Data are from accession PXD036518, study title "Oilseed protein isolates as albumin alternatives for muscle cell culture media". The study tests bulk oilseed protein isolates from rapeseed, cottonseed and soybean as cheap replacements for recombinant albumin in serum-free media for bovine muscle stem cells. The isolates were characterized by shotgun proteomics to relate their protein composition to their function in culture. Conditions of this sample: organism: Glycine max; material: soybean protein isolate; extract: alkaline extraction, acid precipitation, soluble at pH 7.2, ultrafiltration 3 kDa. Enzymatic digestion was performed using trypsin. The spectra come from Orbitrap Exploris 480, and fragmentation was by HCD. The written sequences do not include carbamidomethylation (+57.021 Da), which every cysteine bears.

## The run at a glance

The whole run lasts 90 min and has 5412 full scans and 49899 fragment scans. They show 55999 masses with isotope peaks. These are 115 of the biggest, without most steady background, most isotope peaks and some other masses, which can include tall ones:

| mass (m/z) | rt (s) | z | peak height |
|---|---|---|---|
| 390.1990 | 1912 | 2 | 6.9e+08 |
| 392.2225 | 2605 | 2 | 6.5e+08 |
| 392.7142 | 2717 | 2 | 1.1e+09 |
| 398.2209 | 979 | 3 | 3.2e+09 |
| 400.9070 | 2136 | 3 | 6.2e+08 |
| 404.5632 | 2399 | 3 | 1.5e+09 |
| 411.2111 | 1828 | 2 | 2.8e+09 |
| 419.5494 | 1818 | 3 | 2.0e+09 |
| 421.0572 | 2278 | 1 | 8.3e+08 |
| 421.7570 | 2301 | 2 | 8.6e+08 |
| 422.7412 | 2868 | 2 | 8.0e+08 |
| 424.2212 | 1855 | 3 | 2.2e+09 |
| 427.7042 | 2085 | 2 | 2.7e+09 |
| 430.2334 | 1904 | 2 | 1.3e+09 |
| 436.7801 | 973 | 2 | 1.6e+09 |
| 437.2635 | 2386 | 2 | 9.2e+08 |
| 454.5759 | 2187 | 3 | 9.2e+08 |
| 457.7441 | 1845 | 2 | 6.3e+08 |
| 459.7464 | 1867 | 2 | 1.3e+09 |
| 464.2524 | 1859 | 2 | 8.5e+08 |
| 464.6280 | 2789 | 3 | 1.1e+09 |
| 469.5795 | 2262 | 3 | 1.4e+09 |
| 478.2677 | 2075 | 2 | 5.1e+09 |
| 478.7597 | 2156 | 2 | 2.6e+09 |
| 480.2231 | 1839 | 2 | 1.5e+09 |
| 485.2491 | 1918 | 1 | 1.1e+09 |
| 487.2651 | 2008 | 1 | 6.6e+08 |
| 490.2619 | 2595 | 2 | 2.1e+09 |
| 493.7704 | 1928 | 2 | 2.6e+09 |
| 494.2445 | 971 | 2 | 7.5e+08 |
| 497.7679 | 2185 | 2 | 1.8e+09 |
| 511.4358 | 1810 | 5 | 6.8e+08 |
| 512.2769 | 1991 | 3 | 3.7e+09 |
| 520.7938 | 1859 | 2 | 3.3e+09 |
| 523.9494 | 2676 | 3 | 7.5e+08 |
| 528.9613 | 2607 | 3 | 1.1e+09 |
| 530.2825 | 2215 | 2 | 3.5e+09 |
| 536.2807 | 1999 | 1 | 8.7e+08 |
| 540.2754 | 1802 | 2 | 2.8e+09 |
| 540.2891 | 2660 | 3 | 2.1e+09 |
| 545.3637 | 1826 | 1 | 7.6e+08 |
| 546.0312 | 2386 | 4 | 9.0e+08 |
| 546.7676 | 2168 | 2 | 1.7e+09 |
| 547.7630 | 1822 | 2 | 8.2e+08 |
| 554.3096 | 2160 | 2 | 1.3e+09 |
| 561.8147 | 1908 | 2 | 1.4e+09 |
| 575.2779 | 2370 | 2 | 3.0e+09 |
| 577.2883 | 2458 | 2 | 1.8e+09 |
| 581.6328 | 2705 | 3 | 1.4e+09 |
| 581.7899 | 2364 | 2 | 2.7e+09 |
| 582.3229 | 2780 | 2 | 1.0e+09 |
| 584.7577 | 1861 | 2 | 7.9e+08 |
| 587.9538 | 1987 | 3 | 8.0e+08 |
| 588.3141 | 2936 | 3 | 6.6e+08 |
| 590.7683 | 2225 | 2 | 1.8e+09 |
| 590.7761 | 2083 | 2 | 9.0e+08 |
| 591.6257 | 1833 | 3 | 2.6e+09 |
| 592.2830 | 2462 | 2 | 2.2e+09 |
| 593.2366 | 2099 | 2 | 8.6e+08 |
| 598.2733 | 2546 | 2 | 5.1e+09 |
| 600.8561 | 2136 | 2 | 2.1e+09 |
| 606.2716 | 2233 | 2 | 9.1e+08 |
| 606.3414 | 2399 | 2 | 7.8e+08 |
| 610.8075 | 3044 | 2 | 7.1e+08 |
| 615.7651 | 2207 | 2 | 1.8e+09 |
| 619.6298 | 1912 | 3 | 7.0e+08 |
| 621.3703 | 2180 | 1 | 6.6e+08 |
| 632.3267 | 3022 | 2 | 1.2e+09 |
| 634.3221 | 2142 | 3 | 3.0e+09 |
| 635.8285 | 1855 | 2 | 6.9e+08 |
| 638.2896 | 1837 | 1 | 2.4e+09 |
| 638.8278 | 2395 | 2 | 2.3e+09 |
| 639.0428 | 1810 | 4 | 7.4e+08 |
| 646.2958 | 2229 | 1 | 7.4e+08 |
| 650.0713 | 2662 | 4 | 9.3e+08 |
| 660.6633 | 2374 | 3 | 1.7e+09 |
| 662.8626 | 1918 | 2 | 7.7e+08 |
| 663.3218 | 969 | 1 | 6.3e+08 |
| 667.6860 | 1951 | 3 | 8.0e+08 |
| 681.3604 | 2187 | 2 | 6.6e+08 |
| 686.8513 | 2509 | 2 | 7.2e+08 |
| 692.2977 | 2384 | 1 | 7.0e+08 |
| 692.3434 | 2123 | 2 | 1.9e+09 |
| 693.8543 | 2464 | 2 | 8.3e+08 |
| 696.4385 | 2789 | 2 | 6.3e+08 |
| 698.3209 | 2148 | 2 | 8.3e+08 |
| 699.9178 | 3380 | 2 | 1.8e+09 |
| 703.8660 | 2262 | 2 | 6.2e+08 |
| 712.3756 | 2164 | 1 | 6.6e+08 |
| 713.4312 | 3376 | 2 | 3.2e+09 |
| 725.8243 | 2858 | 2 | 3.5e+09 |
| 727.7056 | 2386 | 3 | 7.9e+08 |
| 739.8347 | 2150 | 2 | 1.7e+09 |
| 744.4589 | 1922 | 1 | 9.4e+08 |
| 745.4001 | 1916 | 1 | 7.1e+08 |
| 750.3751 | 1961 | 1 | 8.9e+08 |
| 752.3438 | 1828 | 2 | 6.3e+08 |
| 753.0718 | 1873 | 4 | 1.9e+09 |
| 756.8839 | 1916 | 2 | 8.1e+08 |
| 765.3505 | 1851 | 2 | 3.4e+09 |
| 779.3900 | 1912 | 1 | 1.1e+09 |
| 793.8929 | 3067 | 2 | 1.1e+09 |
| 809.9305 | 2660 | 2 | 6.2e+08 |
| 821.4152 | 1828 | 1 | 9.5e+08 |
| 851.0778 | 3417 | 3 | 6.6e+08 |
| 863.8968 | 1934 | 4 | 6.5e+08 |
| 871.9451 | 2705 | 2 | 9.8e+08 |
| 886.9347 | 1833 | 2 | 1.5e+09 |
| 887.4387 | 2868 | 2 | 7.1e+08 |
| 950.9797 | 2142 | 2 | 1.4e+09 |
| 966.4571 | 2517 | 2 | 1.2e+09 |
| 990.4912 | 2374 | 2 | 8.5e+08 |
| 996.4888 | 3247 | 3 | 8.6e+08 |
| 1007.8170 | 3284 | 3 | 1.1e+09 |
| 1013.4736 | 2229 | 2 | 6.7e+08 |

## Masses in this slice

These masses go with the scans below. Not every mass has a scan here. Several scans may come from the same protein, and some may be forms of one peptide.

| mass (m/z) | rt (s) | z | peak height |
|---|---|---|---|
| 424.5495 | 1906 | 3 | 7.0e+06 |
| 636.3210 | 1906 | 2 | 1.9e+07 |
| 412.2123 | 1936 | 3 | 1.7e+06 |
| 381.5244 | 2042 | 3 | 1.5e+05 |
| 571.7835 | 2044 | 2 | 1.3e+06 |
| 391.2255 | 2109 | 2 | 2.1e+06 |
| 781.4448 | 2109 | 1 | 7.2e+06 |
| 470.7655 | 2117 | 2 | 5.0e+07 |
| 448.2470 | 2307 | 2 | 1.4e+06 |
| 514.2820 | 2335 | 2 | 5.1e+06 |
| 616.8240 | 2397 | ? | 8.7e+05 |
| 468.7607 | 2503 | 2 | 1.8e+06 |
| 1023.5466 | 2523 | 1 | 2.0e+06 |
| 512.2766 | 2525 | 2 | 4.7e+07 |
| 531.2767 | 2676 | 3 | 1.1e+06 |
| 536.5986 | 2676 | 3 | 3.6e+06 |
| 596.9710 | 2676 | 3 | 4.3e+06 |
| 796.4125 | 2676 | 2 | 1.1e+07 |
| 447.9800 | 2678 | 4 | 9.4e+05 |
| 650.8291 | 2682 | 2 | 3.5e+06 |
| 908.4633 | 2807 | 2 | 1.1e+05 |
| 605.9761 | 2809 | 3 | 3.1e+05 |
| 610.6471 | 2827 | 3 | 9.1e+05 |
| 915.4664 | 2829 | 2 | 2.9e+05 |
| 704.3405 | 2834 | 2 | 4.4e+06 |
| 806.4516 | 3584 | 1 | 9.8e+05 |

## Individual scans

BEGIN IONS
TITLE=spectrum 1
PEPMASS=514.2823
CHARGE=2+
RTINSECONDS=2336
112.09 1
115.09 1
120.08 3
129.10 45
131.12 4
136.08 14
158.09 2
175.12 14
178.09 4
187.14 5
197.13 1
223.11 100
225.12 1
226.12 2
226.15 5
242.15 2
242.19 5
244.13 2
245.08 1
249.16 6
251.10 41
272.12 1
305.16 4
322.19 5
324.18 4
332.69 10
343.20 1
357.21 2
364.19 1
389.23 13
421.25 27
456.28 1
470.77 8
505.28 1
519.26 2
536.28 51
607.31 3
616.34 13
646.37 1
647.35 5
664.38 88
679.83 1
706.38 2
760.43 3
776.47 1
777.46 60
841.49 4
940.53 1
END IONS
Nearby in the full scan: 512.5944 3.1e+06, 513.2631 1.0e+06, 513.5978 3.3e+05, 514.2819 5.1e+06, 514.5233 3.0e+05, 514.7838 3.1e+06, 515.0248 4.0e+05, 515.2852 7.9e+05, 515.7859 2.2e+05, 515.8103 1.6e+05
First choice: SYIKDVFR - 50% / SYLKDVFR - 50%
The I/L forms fit the peaks equally well.
Source protein: Glycinin G4 (GY4, P02858) (or a close relative)
Marked peaks (first sequence): a2+ = 223.11, y5+ = 664.38, y6+ = 777.46, y4+ = 536.28, b2+ = 251.10, y3+ = 421.25, y1+ = 175.12, immonium Y = 136.08, y6++ = 389.23, y5++ = 332.69, y7++ = 470.77, int(IK) = 242.19, y5-NH3+ = 647.35, y2+ = 322.19, y2-NH3+ = 305.16, y5-NH3++ = 324.18, y6-NH3+ = 760.43, b5+ = 607.31, immonium F = 120.08, y1-NH3+ = 158.09, int(KD) = 244.13, int(IKD) = 357.21, b6+ = 706.38, y4-NH3+ = 519.26, b3+ = 364.19, y5-H2O+ = 646.37, int(KDV) = 343.20, immonium R-NH3 = 112.09, y7+ = 940.53, parent-H2O++ = 505.28, int(IKDV) = 456.28

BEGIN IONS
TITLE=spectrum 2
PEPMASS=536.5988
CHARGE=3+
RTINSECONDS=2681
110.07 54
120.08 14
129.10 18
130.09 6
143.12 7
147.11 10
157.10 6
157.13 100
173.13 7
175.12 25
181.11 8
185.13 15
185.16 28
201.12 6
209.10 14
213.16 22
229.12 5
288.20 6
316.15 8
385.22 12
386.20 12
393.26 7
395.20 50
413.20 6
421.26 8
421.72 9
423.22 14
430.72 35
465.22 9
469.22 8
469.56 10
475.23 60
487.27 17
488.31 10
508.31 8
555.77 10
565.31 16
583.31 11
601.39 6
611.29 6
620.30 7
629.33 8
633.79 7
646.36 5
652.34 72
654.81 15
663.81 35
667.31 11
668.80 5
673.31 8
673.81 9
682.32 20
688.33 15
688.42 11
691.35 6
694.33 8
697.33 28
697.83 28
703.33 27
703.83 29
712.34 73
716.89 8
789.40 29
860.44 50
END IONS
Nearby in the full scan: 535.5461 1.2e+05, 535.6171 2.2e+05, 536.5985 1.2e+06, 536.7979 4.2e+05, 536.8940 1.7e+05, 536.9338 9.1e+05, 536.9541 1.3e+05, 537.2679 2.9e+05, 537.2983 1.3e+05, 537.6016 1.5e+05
First choice: AIPSEVLAHSYNLR and a calcium ion in place of two protons (+37.947 Da), position not fixed by the fragments - 90%
Source protein: Glycinin G4 (GY4, P02858)
Marked peaks: a2+ = 157.13, y12++ = 712.34, y5+ = 652.34, y12+++ = 475.23, immonium H = 110.07, y6++ = 395.20, y7+ = 860.44, y7++ = 430.72, y11++ = 663.81, y6+ = 789.40, y12-NH3++ = 703.83, int(VL-CO) = 185.16, y12-H2O++ = 703.33, y1+ = 175.12, int(VL) = 213.16, y8++ = 487.27, y4+ = 565.31, b2+ = 185.13, y11-H2O++ = 654.81, int(AH) = 209.10, y3-NH3+ = 385.22, y6-H2O++ = 386.20, y7-H2O++ = 421.72, int(VLAH) = 421.26, int(AH-CO) = 181.11, y10++ = 620.30, y10-H2O++ = 611.29, y2+ = 288.20

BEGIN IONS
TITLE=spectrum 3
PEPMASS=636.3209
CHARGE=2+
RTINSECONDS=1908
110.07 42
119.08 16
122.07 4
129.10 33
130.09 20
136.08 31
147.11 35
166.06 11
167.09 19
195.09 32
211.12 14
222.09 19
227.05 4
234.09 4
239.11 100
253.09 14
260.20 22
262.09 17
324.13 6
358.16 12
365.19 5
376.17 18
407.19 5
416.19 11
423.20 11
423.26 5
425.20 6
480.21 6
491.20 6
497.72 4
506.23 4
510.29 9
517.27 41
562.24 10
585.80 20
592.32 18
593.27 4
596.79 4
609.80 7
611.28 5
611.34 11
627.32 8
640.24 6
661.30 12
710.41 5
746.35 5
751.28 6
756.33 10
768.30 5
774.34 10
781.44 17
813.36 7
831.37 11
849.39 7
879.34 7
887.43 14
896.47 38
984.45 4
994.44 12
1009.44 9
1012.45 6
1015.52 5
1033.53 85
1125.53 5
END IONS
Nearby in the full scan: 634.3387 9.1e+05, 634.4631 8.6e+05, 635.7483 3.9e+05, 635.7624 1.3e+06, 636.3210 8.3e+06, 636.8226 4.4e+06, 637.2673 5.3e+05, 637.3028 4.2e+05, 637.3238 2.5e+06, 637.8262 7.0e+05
First choice: THHN[Deamidated]AVTSYLK - 99%
Source protein: Glycinin G4 (GY4, P02858)
Marked peaks: b2+ = 239.11, y9+ = 1033.53, immonium H = 110.07, y9++ = 517.27, y8+ = 896.47, y1+ = 147.11, y1-H2O+ = 129.10, immonium Y = 136.08, y2+ = 260.20, y1-NH3+ = 130.09, y10++ = 585.80, b3+ = 376.17, y7+ = 781.44, int(HN[Deamidated]) = 253.09, a2+ = 211.12, b6+ = 661.30, b3-H2O+ = 358.16, b9-H2O+ = 994.44, b8-H2O+ = 831.37, y5+ = 611.34, b8-H2O++ = 416.19, int(HN[Deamidated]AV) = 423.20, b5+ = 562.24, y4+ = 510.29, parent-H2O++ = 627.32, b8+ = 849.39, int(HN[Deamidated]A) = 324.13, b4+ = 491.20, b9+ = 1012.45, b8++ = 425.20, y9-H2O+ = 1015.52, b10+ = 1125.53, y3+ = 423.26, y6+ = 710.41, a9+ = 984.45, b9-H2O++ = 497.72

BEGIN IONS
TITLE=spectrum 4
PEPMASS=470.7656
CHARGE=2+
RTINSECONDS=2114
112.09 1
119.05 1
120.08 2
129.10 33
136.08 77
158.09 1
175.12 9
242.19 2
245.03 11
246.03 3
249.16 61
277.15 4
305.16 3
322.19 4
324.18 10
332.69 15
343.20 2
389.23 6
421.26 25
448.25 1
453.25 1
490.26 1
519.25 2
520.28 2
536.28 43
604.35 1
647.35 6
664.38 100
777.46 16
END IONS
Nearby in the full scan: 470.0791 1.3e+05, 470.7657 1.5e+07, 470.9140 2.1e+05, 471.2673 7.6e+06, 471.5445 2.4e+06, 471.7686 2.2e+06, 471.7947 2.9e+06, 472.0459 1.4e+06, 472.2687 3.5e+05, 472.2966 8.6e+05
First choice: YIKDVFR - 50% / YLKDVFR - 50%
The I/L forms fit the peaks equally well.
Source protein: Glycinin G4 (GY4, P02858) (or a close relative)
Marked peaks (first sequence): y5+ = 664.38, immonium Y = 136.08, a2+ = 249.16, y4+ = 536.28, y3+ = 421.26, y6+ = 777.46, y5++ = 332.69, y5-NH3++ = 324.18, y1+ = 175.12, y6++ = 389.23, y5-NH3+ = 647.35, b2+ = 277.15, y2+ = 322.19, y2-NH3+ = 305.16, y4-NH3+ = 519.25, immonium F = 120.08, int(IK) = 242.19, b4+ = 520.28, int(KDV) = 343.20, y1-NH3+ = 158.09, immonium R-NH3 = 112.09, int(KDVF) = 490.26

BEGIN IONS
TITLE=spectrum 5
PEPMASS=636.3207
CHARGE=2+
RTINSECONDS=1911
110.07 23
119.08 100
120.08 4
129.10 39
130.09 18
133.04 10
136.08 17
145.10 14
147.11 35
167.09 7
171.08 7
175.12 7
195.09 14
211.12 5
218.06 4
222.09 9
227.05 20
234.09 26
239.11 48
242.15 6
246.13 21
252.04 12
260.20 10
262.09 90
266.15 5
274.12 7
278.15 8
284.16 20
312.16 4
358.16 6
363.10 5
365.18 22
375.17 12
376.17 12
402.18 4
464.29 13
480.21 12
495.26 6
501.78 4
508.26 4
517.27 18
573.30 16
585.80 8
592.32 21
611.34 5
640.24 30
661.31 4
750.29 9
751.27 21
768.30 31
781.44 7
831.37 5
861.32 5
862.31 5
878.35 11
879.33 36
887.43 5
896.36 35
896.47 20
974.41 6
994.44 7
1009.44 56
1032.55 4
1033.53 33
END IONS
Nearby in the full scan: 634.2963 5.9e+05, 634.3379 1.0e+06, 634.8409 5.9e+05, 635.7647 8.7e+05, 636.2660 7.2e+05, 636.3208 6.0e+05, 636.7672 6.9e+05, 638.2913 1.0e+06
Same precursor as scan 3 and at about the same time. The peaks in common include scan 3's y1+, y2+, y5+, y7+, y8+, y9+, y9++ and y10++.
First choice: THHN[Deamidated]AVTSYLK - 99%
Source protein: Glycinin G4 (GY4, P02858)
Marked peaks: b2+ = 239.11, y1-H2O+ = 129.10, y1+ = 147.11, y9+ = 1033.53, immonium H = 110.07, y8+ = 896.47, y1-NH3+ = 130.09, y9++ = 517.27, immonium Y = 136.08, b3+ = 376.17, y2+ = 260.20, y10++ = 585.80, y7+ = 781.44, b9-H2O+ = 994.44, b3-H2O+ = 358.16, a2+ = 211.12, y5+ = 611.34, b8-H2O+ = 831.37, b6+ = 661.31, y9-H2O++ = 508.26

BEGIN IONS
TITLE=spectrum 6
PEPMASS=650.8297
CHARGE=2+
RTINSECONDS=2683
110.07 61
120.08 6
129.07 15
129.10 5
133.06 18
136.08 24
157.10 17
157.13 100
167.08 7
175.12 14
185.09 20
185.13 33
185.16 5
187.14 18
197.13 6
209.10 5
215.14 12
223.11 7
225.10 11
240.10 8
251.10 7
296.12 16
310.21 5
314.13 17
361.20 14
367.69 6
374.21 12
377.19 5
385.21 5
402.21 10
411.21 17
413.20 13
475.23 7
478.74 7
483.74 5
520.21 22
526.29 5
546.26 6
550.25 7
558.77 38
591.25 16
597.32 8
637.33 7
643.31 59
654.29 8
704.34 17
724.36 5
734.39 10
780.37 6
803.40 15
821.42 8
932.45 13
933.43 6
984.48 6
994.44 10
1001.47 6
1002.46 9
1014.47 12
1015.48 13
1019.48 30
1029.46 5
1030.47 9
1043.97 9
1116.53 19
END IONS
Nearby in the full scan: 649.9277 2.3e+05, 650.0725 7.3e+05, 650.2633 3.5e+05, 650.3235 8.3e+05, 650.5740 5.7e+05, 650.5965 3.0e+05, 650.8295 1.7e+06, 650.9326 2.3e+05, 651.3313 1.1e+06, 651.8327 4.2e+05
First choice: AIPSEVLAHSYN - 99%
Source protein: Glycinin G4 (GY4, P02858)
Marked peaks: a2+ = 157.13, immonium H = 110.07, y10++ = 558.77, b2+ = 185.13, y9+ = 1019.48, immonium Y = 136.08, y4+ = 520.21, int(PS) = 185.09, y10+ = 1116.53, y1+ = 133.06, y6+ = 704.34, int(PS-CO) = 157.10, int(PSE) = 314.13, y2+ = 296.12, y5+ = 591.25, y7+ = 803.40, y8+ = 932.45, int(PSEV) = 413.20, int(HS) = 225.10, y7++ = 402.21, y9-NH3+ = 1002.46, b6+ = 597.32, y10-NH3++ = 550.25, int(PS-H2O) = 167.08, int(SY-CO) = 223.11, int(SY) = 251.10, y9-H2O+ = 1001.47, int(AH) = 209.10, int(PSEVL) = 526.29

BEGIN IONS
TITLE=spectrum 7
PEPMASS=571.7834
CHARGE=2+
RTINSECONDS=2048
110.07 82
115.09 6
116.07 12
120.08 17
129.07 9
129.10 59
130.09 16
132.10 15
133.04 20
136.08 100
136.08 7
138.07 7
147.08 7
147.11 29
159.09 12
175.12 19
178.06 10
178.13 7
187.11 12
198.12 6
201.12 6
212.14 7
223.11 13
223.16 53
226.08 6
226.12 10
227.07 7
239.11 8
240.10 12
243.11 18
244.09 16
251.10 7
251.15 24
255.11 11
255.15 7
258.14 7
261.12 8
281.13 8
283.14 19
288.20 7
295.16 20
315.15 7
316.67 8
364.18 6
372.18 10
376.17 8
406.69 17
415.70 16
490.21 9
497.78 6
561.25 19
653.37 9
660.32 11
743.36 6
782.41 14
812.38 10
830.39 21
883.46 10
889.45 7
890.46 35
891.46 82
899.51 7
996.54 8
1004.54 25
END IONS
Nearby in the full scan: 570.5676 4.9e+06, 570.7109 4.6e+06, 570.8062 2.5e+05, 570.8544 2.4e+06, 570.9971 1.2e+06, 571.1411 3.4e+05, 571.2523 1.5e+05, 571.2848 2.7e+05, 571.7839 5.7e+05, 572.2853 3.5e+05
First choice: THHNAVTSYL - 99%
Source protein: Glycinin G4 (GY4, P02858)
Marked peaks: immonium Y = 136.08, immonium H = 110.07, b8-H2O+ = 830.39, y2+ = 295.16, b5+ = 561.25, b8-H2O++ = 415.70, y1+ = 132.10, b6+ = 660.32, b7-H2O++ = 372.18, b4+ = 490.21, b5++ = 281.13, b3+ = 376.17, b2+ = 239.11, b7-H2O+ = 743.36, y3-H2O+ = 364.18

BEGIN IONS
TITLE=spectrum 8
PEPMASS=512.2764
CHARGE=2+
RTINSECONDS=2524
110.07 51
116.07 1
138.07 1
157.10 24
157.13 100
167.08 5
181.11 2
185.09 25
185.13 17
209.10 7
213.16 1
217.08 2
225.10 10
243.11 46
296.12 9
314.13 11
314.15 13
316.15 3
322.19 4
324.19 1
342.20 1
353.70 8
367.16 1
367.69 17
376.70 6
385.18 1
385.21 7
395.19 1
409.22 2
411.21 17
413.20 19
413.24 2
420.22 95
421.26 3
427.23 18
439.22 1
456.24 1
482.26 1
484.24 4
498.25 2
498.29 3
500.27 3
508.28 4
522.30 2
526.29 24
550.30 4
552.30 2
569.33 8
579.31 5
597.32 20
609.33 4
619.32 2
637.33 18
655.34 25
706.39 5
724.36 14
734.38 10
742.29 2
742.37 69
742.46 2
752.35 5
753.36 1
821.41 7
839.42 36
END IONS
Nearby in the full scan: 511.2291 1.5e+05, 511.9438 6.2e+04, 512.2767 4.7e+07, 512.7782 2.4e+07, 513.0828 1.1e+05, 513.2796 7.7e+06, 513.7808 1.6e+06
Relative to scan 6, this peptide measures about 277.11 Da lighter. Recurring here: scan 6's b2+ and b6+. Moved by the same mass: that scan's y4+ to 243.11 (y2+ here), y5+ to 314.15 (y3+ here), y6+ to 427.23 (y4+ here), y7+ to 526.29 (y5+ here), y8+ to 655.34 (y6+ here).
First choice: AIPSEVLAHS - 99%
Source protein: Glycinin G4 (GY4, P02858)
Marked peaks: a2+ = 157.13, y8++ = 420.22, y7+ = 742.37, immonium H = 110.07, y2+ = 243.11, y8+ = 839.42, y6+ = 655.34, int(PS) = 185.09, y5+ = 526.29, int(PS-CO) = 157.10, b6+ = 597.32, int(PSEV) = 413.20, y6-H2O+ = 637.33, y4+ = 427.23, y8-H2O++ = 411.21, b2+ = 185.13, y7-H2O+ = 724.36, y3+ = 314.15, int(PSE) = 314.13, y2-H2O+ = 225.10, a6+ = 569.33, y8-H2O+ = 821.41, int(AH) = 209.10, b6-H2O+ = 579.31, int(PS-H2O) = 167.08, int(LAH) = 322.19, y5-H2O+ = 508.28, int(SEV) = 316.15, int(VLAH) = 421.26, y4-H2O+ = 409.22, int(SE) = 217.08, b5+ = 498.25, int(AH-CO) = 181.11, int(EVLA) = 413.24, int(EVL-H2O) = 324.19, int(EVL) = 342.20, int(VL) = 213.16

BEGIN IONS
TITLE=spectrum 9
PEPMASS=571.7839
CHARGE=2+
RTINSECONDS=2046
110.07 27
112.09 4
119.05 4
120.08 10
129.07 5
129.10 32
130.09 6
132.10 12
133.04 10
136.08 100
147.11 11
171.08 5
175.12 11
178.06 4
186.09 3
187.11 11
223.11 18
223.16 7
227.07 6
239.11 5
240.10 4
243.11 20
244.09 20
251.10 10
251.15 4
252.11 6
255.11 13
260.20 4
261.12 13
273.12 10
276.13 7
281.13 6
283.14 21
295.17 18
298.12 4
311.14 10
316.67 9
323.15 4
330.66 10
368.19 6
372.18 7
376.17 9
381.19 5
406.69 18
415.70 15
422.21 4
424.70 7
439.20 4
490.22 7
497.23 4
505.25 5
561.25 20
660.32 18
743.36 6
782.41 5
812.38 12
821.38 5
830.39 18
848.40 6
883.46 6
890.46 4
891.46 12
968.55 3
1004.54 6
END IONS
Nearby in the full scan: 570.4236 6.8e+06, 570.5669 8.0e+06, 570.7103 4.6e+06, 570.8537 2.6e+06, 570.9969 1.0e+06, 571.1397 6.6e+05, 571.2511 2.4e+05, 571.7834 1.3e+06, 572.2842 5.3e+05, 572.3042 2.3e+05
Same precursor as scan 7 and at about the same time. The peaks in common include scan 7's b2+, b3+, b4+, b5+, b5++, b6+, y1+ and y2+.
First choice: THHNAVTSYL - 99%
Source protein: Glycinin G4 (GY4, P02858)
Marked peaks: immonium Y = 136.08, immonium H = 110.07, b5+ = 561.25, int(SY-CO) = 223.11, b8-H2O+ = 830.39, y2+ = 295.17, b6+ = 660.32, b8-H2O++ = 415.70, y1+ = 132.10, int(SY) = 251.10, b6++ = 330.66, b3+ = 376.17, b8++ = 424.70, b4+ = 490.22, b7-H2O++ = 372.18, int(HN) = 252.11, b5++ = 281.13, b8+ = 848.40, b7-H2O+ = 743.36, b7++ = 381.19, b2+ = 239.11, int(HNA) = 323.15, b9-H2O++ = 497.23, int(HNAV) = 422.21, int(NA) = 186.09

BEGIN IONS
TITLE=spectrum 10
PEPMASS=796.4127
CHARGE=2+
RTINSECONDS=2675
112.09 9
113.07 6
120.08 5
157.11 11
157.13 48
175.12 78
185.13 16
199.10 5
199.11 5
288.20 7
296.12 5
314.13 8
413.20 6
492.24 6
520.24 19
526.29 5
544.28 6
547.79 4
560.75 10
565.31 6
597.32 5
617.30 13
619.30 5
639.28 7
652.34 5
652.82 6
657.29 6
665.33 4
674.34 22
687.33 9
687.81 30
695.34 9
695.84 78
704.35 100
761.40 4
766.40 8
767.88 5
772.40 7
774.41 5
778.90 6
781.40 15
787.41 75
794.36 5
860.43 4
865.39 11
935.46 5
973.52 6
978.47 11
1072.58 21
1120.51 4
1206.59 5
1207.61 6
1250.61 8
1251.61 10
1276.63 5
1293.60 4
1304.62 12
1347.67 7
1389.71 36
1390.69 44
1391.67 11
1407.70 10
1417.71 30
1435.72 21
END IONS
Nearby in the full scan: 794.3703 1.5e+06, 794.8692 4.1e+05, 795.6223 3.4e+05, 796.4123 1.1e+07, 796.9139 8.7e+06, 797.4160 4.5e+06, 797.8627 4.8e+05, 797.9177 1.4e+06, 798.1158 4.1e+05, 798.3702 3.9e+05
Compared with scan 2, this peptide measures about 15.96 Da lighter. Shared peaks include that scan's b2+, y1+, y2+, y4+, y5+ and y7+. Shifted by that mass, divided by the ion's charge: scan 2's y12++ to 704.35.
First choice: AIPSEVLAHSYNLR and a sodium ion in place of a proton (+21.982 Da), position not fixed by the fragments - 90%
Source protein: Glycinin G4 (GY4, P02858)
Marked peaks: y12++ = 704.35, y1+ = 175.12, y12-NH3++ = 695.84, parent-H2O++ = 787.41, a2+ = 157.13, y12-NH3+ = 1390.69, a13+ = 1389.71, b13+ = 1417.71, y9+ = 1072.58, b5+ = 520.24, b2+ = 185.13, b12+ = 1304.62, y1-H2O+ = 157.11, y12+ = 1407.70, y12-H2O++ = 695.34, immonium R-NH3 = 112.09, y2+ = 288.20, a5+ = 492.24, y4+ = 565.31, b12++ = 652.82, y8+ = 973.52, a12+ = 1276.63, y5+ = 652.34, y10-NH3+ = 1206.59, b6+ = 619.30, y7+ = 860.43, y11-NH3+ = 1293.60

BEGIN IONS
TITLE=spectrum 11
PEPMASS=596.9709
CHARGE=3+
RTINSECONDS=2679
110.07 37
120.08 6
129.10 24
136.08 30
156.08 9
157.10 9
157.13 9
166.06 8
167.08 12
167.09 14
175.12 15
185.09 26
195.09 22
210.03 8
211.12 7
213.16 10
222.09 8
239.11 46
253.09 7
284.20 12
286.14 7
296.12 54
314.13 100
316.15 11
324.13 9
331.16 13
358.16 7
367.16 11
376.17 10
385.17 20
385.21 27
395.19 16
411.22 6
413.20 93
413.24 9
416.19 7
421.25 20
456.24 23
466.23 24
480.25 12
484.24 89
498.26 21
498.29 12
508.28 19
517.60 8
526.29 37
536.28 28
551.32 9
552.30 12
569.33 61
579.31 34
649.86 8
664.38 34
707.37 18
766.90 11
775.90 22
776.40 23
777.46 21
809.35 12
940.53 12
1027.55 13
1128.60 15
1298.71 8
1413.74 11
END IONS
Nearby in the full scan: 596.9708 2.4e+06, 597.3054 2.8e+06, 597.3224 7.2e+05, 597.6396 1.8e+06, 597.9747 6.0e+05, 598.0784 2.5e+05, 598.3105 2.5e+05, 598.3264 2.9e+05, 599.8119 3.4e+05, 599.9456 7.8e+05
Compared with scan 3, this peptide measures about 517.26 Da heavier. Shared peaks include that scan's b2+ and b3+. Moved by the same mass: scan 3's y1+ to 664.38 (y5+ here), y2+ to 777.46 (y6+ here), y3+ to 940.53 (y7+ here), y4+ to 1027.55 (y8+ here), y5+ to 1128.60 (y9+ here).
First choice: THHN[Deamidated]AVTSYLKDVFR - 99%
Source protein: Glycinin G4 (GY4, P02858)
Marked peaks: b2+ = 239.11, immonium H = 110.07, y5+ = 664.38, immonium Y = 136.08, y4+ = 536.28, y13++ iso1 = 776.40, y13++ = 775.90, y6+ = 777.46, y3+ = 421.25, y12++ = 707.37, y9+ = 1128.60, y1+ = 175.12, y8+ = 1027.55, b6++ = 331.16, y7+ = 940.53, y12+ = 1413.74, y13-H2O++ = 766.90, b3+ = 376.17, int(HN[Deamidated]A) = 324.13, y11+ = 1298.71, y13+++ = 517.60, y11++ = 649.86, a2+ = 211.12, b3-H2O+ = 358.16, b8-H2O++ = 416.19, int(N[Deamidated]AV) = 286.14, immonium F = 120.08

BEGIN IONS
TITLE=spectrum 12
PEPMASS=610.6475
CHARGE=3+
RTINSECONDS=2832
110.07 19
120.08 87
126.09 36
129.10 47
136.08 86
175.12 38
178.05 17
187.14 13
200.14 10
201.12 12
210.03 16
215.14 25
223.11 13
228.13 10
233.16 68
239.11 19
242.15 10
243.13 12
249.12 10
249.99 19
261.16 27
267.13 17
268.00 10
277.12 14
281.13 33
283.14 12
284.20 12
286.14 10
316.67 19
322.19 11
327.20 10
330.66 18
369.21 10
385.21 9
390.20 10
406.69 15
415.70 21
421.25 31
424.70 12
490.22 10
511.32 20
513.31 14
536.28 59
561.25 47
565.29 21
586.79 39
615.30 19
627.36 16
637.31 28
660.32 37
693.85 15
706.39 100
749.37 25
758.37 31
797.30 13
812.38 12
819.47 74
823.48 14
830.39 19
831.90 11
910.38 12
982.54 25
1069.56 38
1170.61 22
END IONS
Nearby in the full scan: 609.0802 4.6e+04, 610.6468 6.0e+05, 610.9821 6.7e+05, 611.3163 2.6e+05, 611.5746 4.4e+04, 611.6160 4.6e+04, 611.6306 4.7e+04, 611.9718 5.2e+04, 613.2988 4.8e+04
Against scan 11, the neutral mass is about 41.03 Da heavier. Recurring here: scan 11's b2+, y1+, y3+ and y4+.
First choice: THHNAVTSYLK[Acetyl]DVFR - 90%
Source protein: Glycinin G4 (GY4, P02858)
Marked peaks: y5+ = 706.39, immonium F = 120.08, immonium Y = 136.08, y6+ = 819.47, y4+ = 536.28, b5+ = 561.25, y8+ = 1069.56, y1+ = 175.12, b6+ = 660.32, immonium K(ac)-NH3 = 126.09, b5++ = 281.13, y3+ = 421.25, y7+ = 982.54, y9+ = 1170.61, b8-H2O++ = 415.70, immonium H = 110.07, b2+ = 239.11, b8-H2O+ = 830.39, b6++ = 330.66, b8++ = 424.70, int(VT) = 201.12, int(LK[Acetyl]) = 284.20, y2+ = 322.19, int(K[Acetyl]D) = 286.14, b4+ = 490.22, int(K[Acetyl]DV) = 385.21

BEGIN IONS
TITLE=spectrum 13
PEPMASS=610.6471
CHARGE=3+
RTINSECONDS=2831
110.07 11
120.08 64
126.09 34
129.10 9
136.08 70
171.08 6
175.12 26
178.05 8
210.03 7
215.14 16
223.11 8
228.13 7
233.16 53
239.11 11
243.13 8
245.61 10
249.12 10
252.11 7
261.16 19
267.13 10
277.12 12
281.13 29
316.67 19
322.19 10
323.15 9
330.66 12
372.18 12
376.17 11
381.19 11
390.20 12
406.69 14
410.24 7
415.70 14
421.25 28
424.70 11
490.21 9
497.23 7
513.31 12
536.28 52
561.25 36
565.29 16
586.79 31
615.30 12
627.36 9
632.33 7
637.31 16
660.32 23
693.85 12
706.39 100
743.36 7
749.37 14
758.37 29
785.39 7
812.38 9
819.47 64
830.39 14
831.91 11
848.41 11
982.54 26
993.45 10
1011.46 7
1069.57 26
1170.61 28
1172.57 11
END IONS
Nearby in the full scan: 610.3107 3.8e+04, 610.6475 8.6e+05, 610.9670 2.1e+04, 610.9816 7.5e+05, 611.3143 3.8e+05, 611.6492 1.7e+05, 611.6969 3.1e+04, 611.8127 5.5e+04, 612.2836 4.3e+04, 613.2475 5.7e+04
Same precursor as scan 12 and at about the same time. The peaks in common include scan 12's y2+, y3+, y4+, y5+, y6+, y7+, y8+ and y9+.
First choice: THHNAVTSYLK[Acetyl]DVFR - 90%
Source protein: Glycinin G4 (GY4, P02858)
Marked peaks: y5+ = 706.39, immonium Y = 136.08, immonium F = 120.08, y6+ = 819.47, y4+ = 536.28, b5+ = 561.25, immonium K(ac)-NH3 = 126.09, b5++ = 281.13, y9+ = 1170.61, y3+ = 421.25, y8+ = 1069.57, y1+ = 175.12, y7+ = 982.54, b6+ = 660.32, b8-H2O++ = 415.70, b8-H2O+ = 830.39, b6++ = 330.66, b7-H2O++ = 372.18, b2+ = 239.11, b3+ = 376.17, b8+ = 848.41, b8++ = 424.70, b7++ = 381.19, immonium H = 110.07, y2+ = 322.19, b9-H2O+ = 993.45, b4++ = 245.61, int(HNA) = 323.15, b4+ = 490.21, a6+ = 632.33, b7-H2O+ = 743.36, int(HN) = 252.11, b9+ = 1011.46, y6++ = 410.24, b9-H2O++ = 497.23

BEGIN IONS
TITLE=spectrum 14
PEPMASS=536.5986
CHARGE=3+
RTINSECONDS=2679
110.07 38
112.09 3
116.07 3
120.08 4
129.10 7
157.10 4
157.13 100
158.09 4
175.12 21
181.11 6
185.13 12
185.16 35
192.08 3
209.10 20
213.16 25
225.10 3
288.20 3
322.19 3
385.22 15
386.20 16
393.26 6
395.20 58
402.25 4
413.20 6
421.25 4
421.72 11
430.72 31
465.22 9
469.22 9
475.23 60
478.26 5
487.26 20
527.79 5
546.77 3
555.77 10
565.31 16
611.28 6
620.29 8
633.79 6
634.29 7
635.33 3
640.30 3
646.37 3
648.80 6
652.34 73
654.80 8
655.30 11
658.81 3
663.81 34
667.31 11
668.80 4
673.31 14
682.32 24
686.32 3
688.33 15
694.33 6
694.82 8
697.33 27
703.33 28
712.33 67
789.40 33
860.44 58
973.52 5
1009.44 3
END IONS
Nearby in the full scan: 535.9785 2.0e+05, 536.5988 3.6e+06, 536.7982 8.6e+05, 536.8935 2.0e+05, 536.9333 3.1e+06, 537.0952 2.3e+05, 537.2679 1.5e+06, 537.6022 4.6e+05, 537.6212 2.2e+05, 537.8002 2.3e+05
The same precursor as scan 2 and at about the same time. Shared peaks include that scan's y6++, y7+, y7++, y8++, y10++, y11++, y12++ and y12+++.
First choice: AIPSEVLAHSYNLR plus a calcium ion in place of two protons (+37.947 Da), site not determined - 90%
Source protein: Glycinin G4 (GY4, P02858)
Marked peaks: a2+ = 157.13, y5+ = 652.34, y12++ = 712.33, y12+++ = 475.23, y7+ = 860.44, y6++ = 395.20, immonium H = 110.07, int(VL-CO) = 185.16, y11++ = 663.81, y6+ = 789.40, y7++ = 430.72, y12-H2O++ = 703.33, int(VL) = 213.16, y1+ = 175.12, y8++ = 487.26, int(AH) = 209.10, y6-H2O++ = 386.20, y4+ = 565.31, y3-NH3+ = 385.22, b2+ = 185.13, y7-H2O++ = 421.72, y11-H2O++ iso1 = 655.30, y10++ = 620.29, y11-H2O++ = 654.80, int(AH-CO) = 181.11, y10-H2O++ = 611.28, y8-H2O++ = 478.26, y8+ = 973.52, y9-H2O++ = 527.79, int(VLAH) = 421.25, y3+ = 402.25, y1-NH3+ = 158.09, y2+ = 288.20, immonium R-NH3 = 112.09, int(HS) = 225.10, int(LAH) = 322.19

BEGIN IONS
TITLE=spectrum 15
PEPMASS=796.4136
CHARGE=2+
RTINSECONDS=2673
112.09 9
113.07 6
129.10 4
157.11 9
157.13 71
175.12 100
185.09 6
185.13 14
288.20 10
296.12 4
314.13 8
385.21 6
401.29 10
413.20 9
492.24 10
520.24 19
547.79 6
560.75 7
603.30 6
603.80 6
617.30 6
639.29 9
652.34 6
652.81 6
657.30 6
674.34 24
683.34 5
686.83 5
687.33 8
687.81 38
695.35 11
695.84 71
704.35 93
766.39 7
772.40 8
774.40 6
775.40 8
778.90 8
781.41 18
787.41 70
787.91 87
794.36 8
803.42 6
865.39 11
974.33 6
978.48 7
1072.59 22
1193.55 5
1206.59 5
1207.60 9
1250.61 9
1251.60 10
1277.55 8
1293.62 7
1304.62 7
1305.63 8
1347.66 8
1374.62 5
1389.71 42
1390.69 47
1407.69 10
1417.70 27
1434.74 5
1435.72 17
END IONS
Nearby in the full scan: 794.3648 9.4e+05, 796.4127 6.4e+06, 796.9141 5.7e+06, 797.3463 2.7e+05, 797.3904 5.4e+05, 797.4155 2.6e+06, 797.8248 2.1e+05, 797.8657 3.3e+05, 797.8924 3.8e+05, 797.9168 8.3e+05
First choice: AIPSEVLAHSYNLR with a sodium ion in place of a proton (+21.982 Da) (unlocalised) - 40%
Source protein: Glycinin G4 (GY4, P02858), if the peptide is right
Marked peaks: y1+ = 175.12, y12++ = 704.35, parent-NH3++ = 787.91, y12-NH3++ = 695.84, a2+ = 157.13, parent-H2O++ = 787.41, a13+ = 1389.71, b13+ = 1417.70, y9+ = 1072.59, b5+ = 520.24, b2+ = 185.13, y12-H2O++ = 695.35, y12+ = 1407.69, a5+ = 492.24, y2+ = 288.20, y1-H2O+ = 157.11, immonium R-NH3 = 112.09, b12+ iso1 = 1305.63, y11-NH3+ = 1293.62, b12+ = 1304.62, int(PS) = 185.09, y3-NH3+ = 385.21, y10-NH3++ = 603.80, y5+ = 652.34, b12++ = 652.81, b8+ = 803.42, y10-H2O++ = 603.30, y10-NH3+ = 1206.59

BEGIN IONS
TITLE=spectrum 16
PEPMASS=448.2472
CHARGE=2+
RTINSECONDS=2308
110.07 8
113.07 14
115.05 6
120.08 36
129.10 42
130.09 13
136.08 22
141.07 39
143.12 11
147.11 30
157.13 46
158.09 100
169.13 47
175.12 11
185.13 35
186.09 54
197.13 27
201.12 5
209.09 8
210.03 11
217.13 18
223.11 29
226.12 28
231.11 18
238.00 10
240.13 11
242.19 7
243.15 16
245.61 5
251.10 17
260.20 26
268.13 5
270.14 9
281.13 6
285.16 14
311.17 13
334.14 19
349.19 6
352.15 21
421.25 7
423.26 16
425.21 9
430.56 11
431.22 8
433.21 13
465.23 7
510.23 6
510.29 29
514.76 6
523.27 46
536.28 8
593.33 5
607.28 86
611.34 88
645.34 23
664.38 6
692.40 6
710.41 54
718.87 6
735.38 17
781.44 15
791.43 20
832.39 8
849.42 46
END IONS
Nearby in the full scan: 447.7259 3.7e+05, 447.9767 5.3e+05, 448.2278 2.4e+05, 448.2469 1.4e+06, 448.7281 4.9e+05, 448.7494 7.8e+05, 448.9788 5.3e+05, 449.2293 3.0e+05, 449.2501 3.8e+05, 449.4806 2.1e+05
Against scan 5, the neutral mass is about 376.15 Da lighter. Shared peaks include that scan's y1+, y2+, y5+ and y7+. Shifted by that mass: that scan's b6+ to 285.16 (b3+ here).
First choice: NAVTSYLK - 99%
Source protein: Glycinin G4 (GY4, P02858)
Marked peaks: a2+ = 158.09, y5+ = 611.34, y6+ = 710.41, b2+ = 186.09, y1-H2O+ = 129.10, y1+ = 147.11, y4+ = 510.29, y2+ = 260.20, immonium Y = 136.08, int(TSY) = 352.15, int(TSY-H2O) = 334.14, y3+ = 423.26, y7+ = 781.44, b3+ = 285.16, y1-NH3+ = 130.09, y2-H2O+ = 242.19, int(TSYL) = 465.23, y6-H2O+ = 692.40, y5-H2O+ = 593.33, b3-NH3+ = 268.13

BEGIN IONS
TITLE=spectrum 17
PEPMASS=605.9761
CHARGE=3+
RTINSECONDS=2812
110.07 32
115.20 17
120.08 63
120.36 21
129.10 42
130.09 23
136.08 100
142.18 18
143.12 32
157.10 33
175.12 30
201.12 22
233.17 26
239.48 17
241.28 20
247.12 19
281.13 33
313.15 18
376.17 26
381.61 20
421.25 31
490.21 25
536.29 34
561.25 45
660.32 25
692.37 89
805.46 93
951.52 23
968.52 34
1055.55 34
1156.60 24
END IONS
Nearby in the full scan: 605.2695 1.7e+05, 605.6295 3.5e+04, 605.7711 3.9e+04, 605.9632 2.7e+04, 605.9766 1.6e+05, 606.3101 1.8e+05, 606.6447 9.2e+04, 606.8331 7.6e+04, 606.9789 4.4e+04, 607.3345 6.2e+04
Against scan 13, this peptide measures about 14.01 Da lighter. Recurring here: that scan's b3+, b4+, b5+, b5++, b6+, y1+, y3+ and y4+. Moved by the same mass: scan 13's y5+ to 692.37, y6+ to 805.46, y7+ to 968.52, y8+ to 1055.55, y9+ to 1156.60.
First choice: THHNAVTSYLK[Formyl]DVFR - 90%
Source protein: Glycinin G4 (GY4, P02858)
Marked peaks: immonium Y = 136.08, y6+ = 805.46, y5+ = 692.37, immonium F = 120.08, b5+ = 561.25, y7+ = 968.52, y4+ = 536.29, y8+ = 1055.55, b5++ = 281.13, immonium H = 110.07, y3+ = 421.25, y1+ = 175.12, b3+ = 376.17, b4+ = 490.21, b6+ = 660.32, y9+ = 1156.60, int(VT) = 201.12

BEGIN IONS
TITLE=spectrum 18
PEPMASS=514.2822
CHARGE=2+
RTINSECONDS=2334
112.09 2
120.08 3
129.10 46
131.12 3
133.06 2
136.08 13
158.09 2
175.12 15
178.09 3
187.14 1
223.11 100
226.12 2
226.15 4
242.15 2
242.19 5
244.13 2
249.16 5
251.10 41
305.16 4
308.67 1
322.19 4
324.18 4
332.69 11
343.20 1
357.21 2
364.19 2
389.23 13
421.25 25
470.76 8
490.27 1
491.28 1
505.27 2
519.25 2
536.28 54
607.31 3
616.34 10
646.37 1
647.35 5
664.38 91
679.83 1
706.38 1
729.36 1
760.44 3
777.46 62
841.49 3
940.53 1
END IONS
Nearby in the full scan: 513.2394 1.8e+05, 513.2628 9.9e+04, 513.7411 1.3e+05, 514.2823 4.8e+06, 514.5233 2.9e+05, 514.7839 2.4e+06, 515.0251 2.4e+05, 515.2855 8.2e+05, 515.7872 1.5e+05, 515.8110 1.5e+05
First choice: SYIKDVFR - 50% / SYLKDVFR - 50%
The I/L forms fit the peaks equally well.
Source protein: Glycinin G4 (GY4, P02858) (or a close relative)
Marked peaks (first sequence): a2+ = 223.11, y5+ = 664.38, y6+ = 777.46, y4+ = 536.28, b2+ = 251.10, y3+ = 421.25, y1+ = 175.12, immonium Y = 136.08, y6++ = 389.23, y5++ = 332.69, y7++ = 470.76, int(IK) = 242.19, y5-NH3+ = 647.35, y5-NH3++ = 324.18, y2-NH3+ = 305.16, y2+ = 322.19, y6-NH3+ = 760.44, b5+ = 607.31, immonium F = 120.08, b3+ = 364.19, y1-NH3+ = 158.09, int(KD) = 244.13, immonium R-NH3 = 112.09, int(IKD) = 357.21, parent-H2O++ = 505.27, int(KDV) = 343.20, y7+ = 940.53, b6+ = 706.38, y5-H2O+ = 646.37, int(KDVF) = 490.27

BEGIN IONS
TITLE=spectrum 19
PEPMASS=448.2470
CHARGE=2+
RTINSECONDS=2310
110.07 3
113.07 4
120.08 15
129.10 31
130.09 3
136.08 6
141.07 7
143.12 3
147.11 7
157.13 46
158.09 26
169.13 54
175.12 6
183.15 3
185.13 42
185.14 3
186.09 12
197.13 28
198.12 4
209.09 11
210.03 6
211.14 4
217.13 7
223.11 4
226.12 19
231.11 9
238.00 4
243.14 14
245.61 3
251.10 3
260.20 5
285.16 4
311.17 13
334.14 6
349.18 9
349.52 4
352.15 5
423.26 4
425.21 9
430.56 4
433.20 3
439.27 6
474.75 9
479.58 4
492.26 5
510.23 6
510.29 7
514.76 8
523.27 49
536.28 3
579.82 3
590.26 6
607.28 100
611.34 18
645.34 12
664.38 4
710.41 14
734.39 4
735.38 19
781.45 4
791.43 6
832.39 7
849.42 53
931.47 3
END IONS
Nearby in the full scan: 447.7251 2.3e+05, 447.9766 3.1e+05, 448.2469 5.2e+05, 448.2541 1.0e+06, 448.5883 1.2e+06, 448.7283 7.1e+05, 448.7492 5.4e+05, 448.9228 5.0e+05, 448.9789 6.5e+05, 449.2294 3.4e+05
The same precursor as scan 16 and at about the same time. Shared peaks include that scan's b3+, y1+, y2+, y3+, y4+, y5+, y6+ and y7+.
First choice: NAVTSYLK - 90%
Source protein: Glycinin G4 (GY4, P02858)
Marked peaks: y1-H2O+ = 129.10, a2+ = 158.09, y5+ = 611.34, y6+ = 710.41, b2+ = 186.09, y4+ = 510.29, y1+ = 147.11, immonium Y = 136.08, y2+ = 260.20, b3+ = 285.16, y3+ = 423.26, y7+ = 781.45, y1-NH3+ = 130.09

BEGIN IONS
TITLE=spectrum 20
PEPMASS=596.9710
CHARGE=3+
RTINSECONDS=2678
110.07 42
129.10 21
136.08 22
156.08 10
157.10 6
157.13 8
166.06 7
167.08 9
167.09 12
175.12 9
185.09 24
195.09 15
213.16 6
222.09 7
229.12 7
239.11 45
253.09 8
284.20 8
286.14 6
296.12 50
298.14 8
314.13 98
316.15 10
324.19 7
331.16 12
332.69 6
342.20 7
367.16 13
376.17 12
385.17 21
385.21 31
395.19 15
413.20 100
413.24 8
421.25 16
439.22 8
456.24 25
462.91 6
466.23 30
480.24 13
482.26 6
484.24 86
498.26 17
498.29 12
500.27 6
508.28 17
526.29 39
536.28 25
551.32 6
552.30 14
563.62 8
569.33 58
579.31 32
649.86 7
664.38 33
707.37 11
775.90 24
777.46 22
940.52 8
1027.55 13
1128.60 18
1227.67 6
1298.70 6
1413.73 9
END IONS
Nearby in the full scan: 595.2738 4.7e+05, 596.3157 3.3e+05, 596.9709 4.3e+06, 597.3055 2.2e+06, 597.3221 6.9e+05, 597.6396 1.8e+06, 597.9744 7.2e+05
The same precursor as scan 11 and at about the same time. Shared peaks include that scan's y7+, y8+, y9+, y11+, y11++, y12+, y12++ and y13++.
First choice: THHN[Deamidated]AVTSYLKDVFR - 99%
Source protein: Glycinin G4 (GY4, P02858)
Marked peaks: b2+ = 239.11, immonium H = 110.07, y5+ = 664.38, y4+ = 536.28, y13++ = 775.90, immonium Y = 136.08, y6+ = 777.46, y9+ = 1128.60, y3+ = 421.25, y8+ = 1027.55, b6++ = 331.16, b3+ = 376.17, y12++ = 707.37, y1+ = 175.12, y12+ = 1413.73, y7+ = 940.52, y11++ = 649.86, y11+ = 1298.70, y5++ = 332.69, int(N[Deamidated]AV) = 286.14, y10+ = 1227.67

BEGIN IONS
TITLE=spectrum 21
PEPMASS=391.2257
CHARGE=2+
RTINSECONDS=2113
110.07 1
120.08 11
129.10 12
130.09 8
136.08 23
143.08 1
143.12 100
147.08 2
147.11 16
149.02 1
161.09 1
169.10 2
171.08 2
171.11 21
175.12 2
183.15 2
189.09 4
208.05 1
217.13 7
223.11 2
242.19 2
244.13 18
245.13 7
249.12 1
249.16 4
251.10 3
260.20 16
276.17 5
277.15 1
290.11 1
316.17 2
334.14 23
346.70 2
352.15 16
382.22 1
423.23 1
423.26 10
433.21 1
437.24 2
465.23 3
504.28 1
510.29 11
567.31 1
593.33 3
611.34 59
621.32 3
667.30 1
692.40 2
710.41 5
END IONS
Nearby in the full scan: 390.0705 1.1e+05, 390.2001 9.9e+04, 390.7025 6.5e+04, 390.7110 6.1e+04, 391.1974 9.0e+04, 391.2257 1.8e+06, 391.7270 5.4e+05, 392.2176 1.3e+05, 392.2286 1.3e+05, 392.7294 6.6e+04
Relative to scan 19, this peptide measures about 114.04 Da lighter. Recurring here: that scan's y1+, y2+, y3+, y4+, y5+ and y6+. Moved by the same mass: that scan's b3+ to 171.11 (b2+ here).
First choice: AVTSYLK - 99%
Source protein: Glycinin G4 (GY4, P02858)
Marked peaks: a2+ = 143.12, y5+ = 611.34, int(TSY-H2O) = 334.14, immonium Y = 136.08, b2+ = 171.11, int(TSY) = 352.15, y2+ = 260.20, y1+ = 147.11, y1-H2O+ = 129.10, y4+ = 510.29, y3+ = 423.26, y1-NH3+ = 130.09, y6+ = 710.41, int(YL-CO) = 249.16, int(TS) = 189.09, int(TSYL) = 465.23, y5-H2O+ = 593.33, int(SY) = 251.10, y2-H2O+ = 242.19, y6-H2O+ = 692.40, y6-H2O++ = 346.70, int(SY-CO) = 223.11, int(TS-H2O) = 171.08, parent-H2O++ = 382.22, int(YL) = 277.15, int(TS-CO) = 161.09

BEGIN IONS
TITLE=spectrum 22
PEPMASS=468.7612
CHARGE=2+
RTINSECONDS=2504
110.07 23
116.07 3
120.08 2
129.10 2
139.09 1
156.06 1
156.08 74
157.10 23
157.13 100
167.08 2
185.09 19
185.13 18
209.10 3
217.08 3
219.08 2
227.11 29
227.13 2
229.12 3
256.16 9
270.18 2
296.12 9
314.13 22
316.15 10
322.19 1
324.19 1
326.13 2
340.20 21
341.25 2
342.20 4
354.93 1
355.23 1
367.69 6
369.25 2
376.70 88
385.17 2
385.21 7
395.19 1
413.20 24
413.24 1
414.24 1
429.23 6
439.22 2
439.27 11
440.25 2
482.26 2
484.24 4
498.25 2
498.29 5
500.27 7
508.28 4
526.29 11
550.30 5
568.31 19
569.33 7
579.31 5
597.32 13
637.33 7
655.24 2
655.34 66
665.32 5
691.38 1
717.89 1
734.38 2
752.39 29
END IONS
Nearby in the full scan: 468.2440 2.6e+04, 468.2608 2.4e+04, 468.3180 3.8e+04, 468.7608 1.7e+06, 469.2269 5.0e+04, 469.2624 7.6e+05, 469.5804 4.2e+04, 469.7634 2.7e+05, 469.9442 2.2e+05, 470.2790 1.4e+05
Against scan 8, the neutral mass is about 87.03 Da lighter. The peaks in common include scan 8's b2+, b5+ and b6+. Shifted by that mass: scan 8's y2+ to 156.08 (y1+ here), y3+ to 227.11 (y2+ here), y4+ to 340.20 (y3+ here), y5+ to 439.27 (y4+ here), y6+ to 568.31 (y5+ here).
First choice: AIPSEVLAH - 99%
Source protein: Glycinin G4 (GY4, P02858)
Marked peaks: a2+ = 157.13, y7++ = 376.70, y1+ = 156.08, y6+ = 655.34, y2+ = 227.11, y7+ = 752.39, int(PSEV) = 413.20, int(PS-CO) = 157.10, immonium H = 110.07, int(PSE) = 314.13, y3+ = 340.20, int(PS) = 185.09, y5+ = 568.31, b2+ = 185.13, b6+ = 597.32, y4+ = 439.27, int(PSEVL) = 526.29, int(SEV) = 316.15, int(PSE-H2O) = 296.12, a6+ = 569.33, y6-H2O+ = 637.33, y7-H2O++ = 367.69, int(SEVL) = 429.23, b6-H2O+ = 579.31, y5-H2O+ = 550.30, int(EVL) = 342.20, int(SE) = 217.08, y2-H2O+ = 209.10, int(EV) = 229.12, b5+ = 498.25, int(PS-H2O) = 167.08, y7-H2O+ = 734.38, int(EVL-H2O) = 324.19, int(EVLA) = 413.24, y3-H2O+ = 322.19

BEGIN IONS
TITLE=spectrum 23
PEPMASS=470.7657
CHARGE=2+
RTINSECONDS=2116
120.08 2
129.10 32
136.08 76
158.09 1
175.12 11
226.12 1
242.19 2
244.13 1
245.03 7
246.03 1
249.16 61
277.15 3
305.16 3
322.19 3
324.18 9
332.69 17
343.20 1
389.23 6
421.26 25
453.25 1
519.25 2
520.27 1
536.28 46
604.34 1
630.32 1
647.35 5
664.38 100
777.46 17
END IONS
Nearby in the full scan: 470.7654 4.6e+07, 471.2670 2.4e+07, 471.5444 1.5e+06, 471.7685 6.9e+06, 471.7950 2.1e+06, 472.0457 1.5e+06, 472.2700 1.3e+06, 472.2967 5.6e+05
First choice: YIKDVFR - 50% / YLKDVFR - 50%
The I/L forms fit the peaks equally well.
Source protein: Glycinin G4 (GY4, P02858) (or a close relative)
Marked peaks (first sequence): y5+ = 664.38, immonium Y = 136.08, a2+ = 249.16, y4+ = 536.28, y3+ = 421.26, y6+ = 777.46, y5++ = 332.69, y1+ = 175.12, y5-NH3++ = 324.18, y6++ = 389.23, y5-NH3+ = 647.35, y2+ = 322.19, b2+ = 277.15, y2-NH3+ = 305.16, int(IK) = 242.19, immonium F = 120.08, y4-NH3+ = 519.25, int(KDV) = 343.20, int(KD) = 244.13, b4+ = 520.27, y1-NH3+ = 158.09

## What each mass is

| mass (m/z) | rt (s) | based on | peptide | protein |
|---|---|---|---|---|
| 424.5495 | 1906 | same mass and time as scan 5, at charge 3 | THHN[Deamidated]AVTSYLK | GY4 |
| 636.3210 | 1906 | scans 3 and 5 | THHN[Deamidated]AVTSYLK | GY4 |
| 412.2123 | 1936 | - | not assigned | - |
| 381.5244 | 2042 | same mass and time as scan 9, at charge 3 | THHNAVTSYL | GY4 |
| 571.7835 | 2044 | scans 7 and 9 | THHNAVTSYL | GY4 |
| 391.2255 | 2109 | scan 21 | AVTSYLK | GY4 |
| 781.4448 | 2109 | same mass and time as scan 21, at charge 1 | AVTSYLK | GY4 |
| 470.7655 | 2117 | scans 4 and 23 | YIKDVFR (I or L uncertain) | GY4 (or a close relative) |
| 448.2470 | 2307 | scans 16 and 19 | NAVTSYLK | GY4 |
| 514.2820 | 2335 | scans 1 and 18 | SYIKDVFR (I or L uncertain) | GY4 (or a close relative) |
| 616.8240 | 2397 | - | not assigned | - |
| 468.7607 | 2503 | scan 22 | AIPSEVLAH | GY4 |
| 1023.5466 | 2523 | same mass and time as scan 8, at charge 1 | AIPSEVLAHS | GY4 |
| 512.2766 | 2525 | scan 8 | AIPSEVLAHS | GY4 |
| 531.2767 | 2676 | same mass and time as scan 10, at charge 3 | AIPSEVLAHSYNLR and a sodium ion in place of a proton (+21.982 Da), position not fixed by the fragments | GY4 |
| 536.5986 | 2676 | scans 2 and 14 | AIPSEVLAHSYNLR plus a calcium ion in place of two protons (+37.947 Da), site not determined | GY4 |
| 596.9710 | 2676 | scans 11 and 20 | THHN[Deamidated]AVTSYLKDVFR | GY4 |
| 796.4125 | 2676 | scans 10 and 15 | AIPSEVLAHSYNLR + a sodium ion in place of a proton (+21.982 Da) (site open) | GY4 |
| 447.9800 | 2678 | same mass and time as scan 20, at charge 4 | THHN[Deamidated]AVTSYLKDVFR | GY4 |
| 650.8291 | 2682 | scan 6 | AIPSEVLAHSYN | GY4 |
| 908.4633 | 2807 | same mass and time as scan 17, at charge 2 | THHNAVTSYLK[Formyl]DVFR | GY4 |
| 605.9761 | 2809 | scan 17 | THHNAVTSYLK[Formyl]DVFR | GY4 |
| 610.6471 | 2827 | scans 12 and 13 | THHNAVTSYLK[Acetyl]DVFR | GY4 |
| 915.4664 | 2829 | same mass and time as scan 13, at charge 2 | THHNAVTSYLK[Acetyl]DVFR | GY4 |
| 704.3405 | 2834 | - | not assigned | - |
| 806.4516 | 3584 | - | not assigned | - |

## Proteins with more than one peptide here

- Scans 1, 2, 3, 4, 5, 6, 7, 8, 9, 10, 11, 12, 13, 14, 16, 17, 18, 19, 20, 21, 22 and 23: 11 peptides of Glycinin G4 (GY4, P02858). These scans cover residues 504-532 of its 563 residues. 2 of the peptides could also come from a close relative. Scan 15 may belong here too.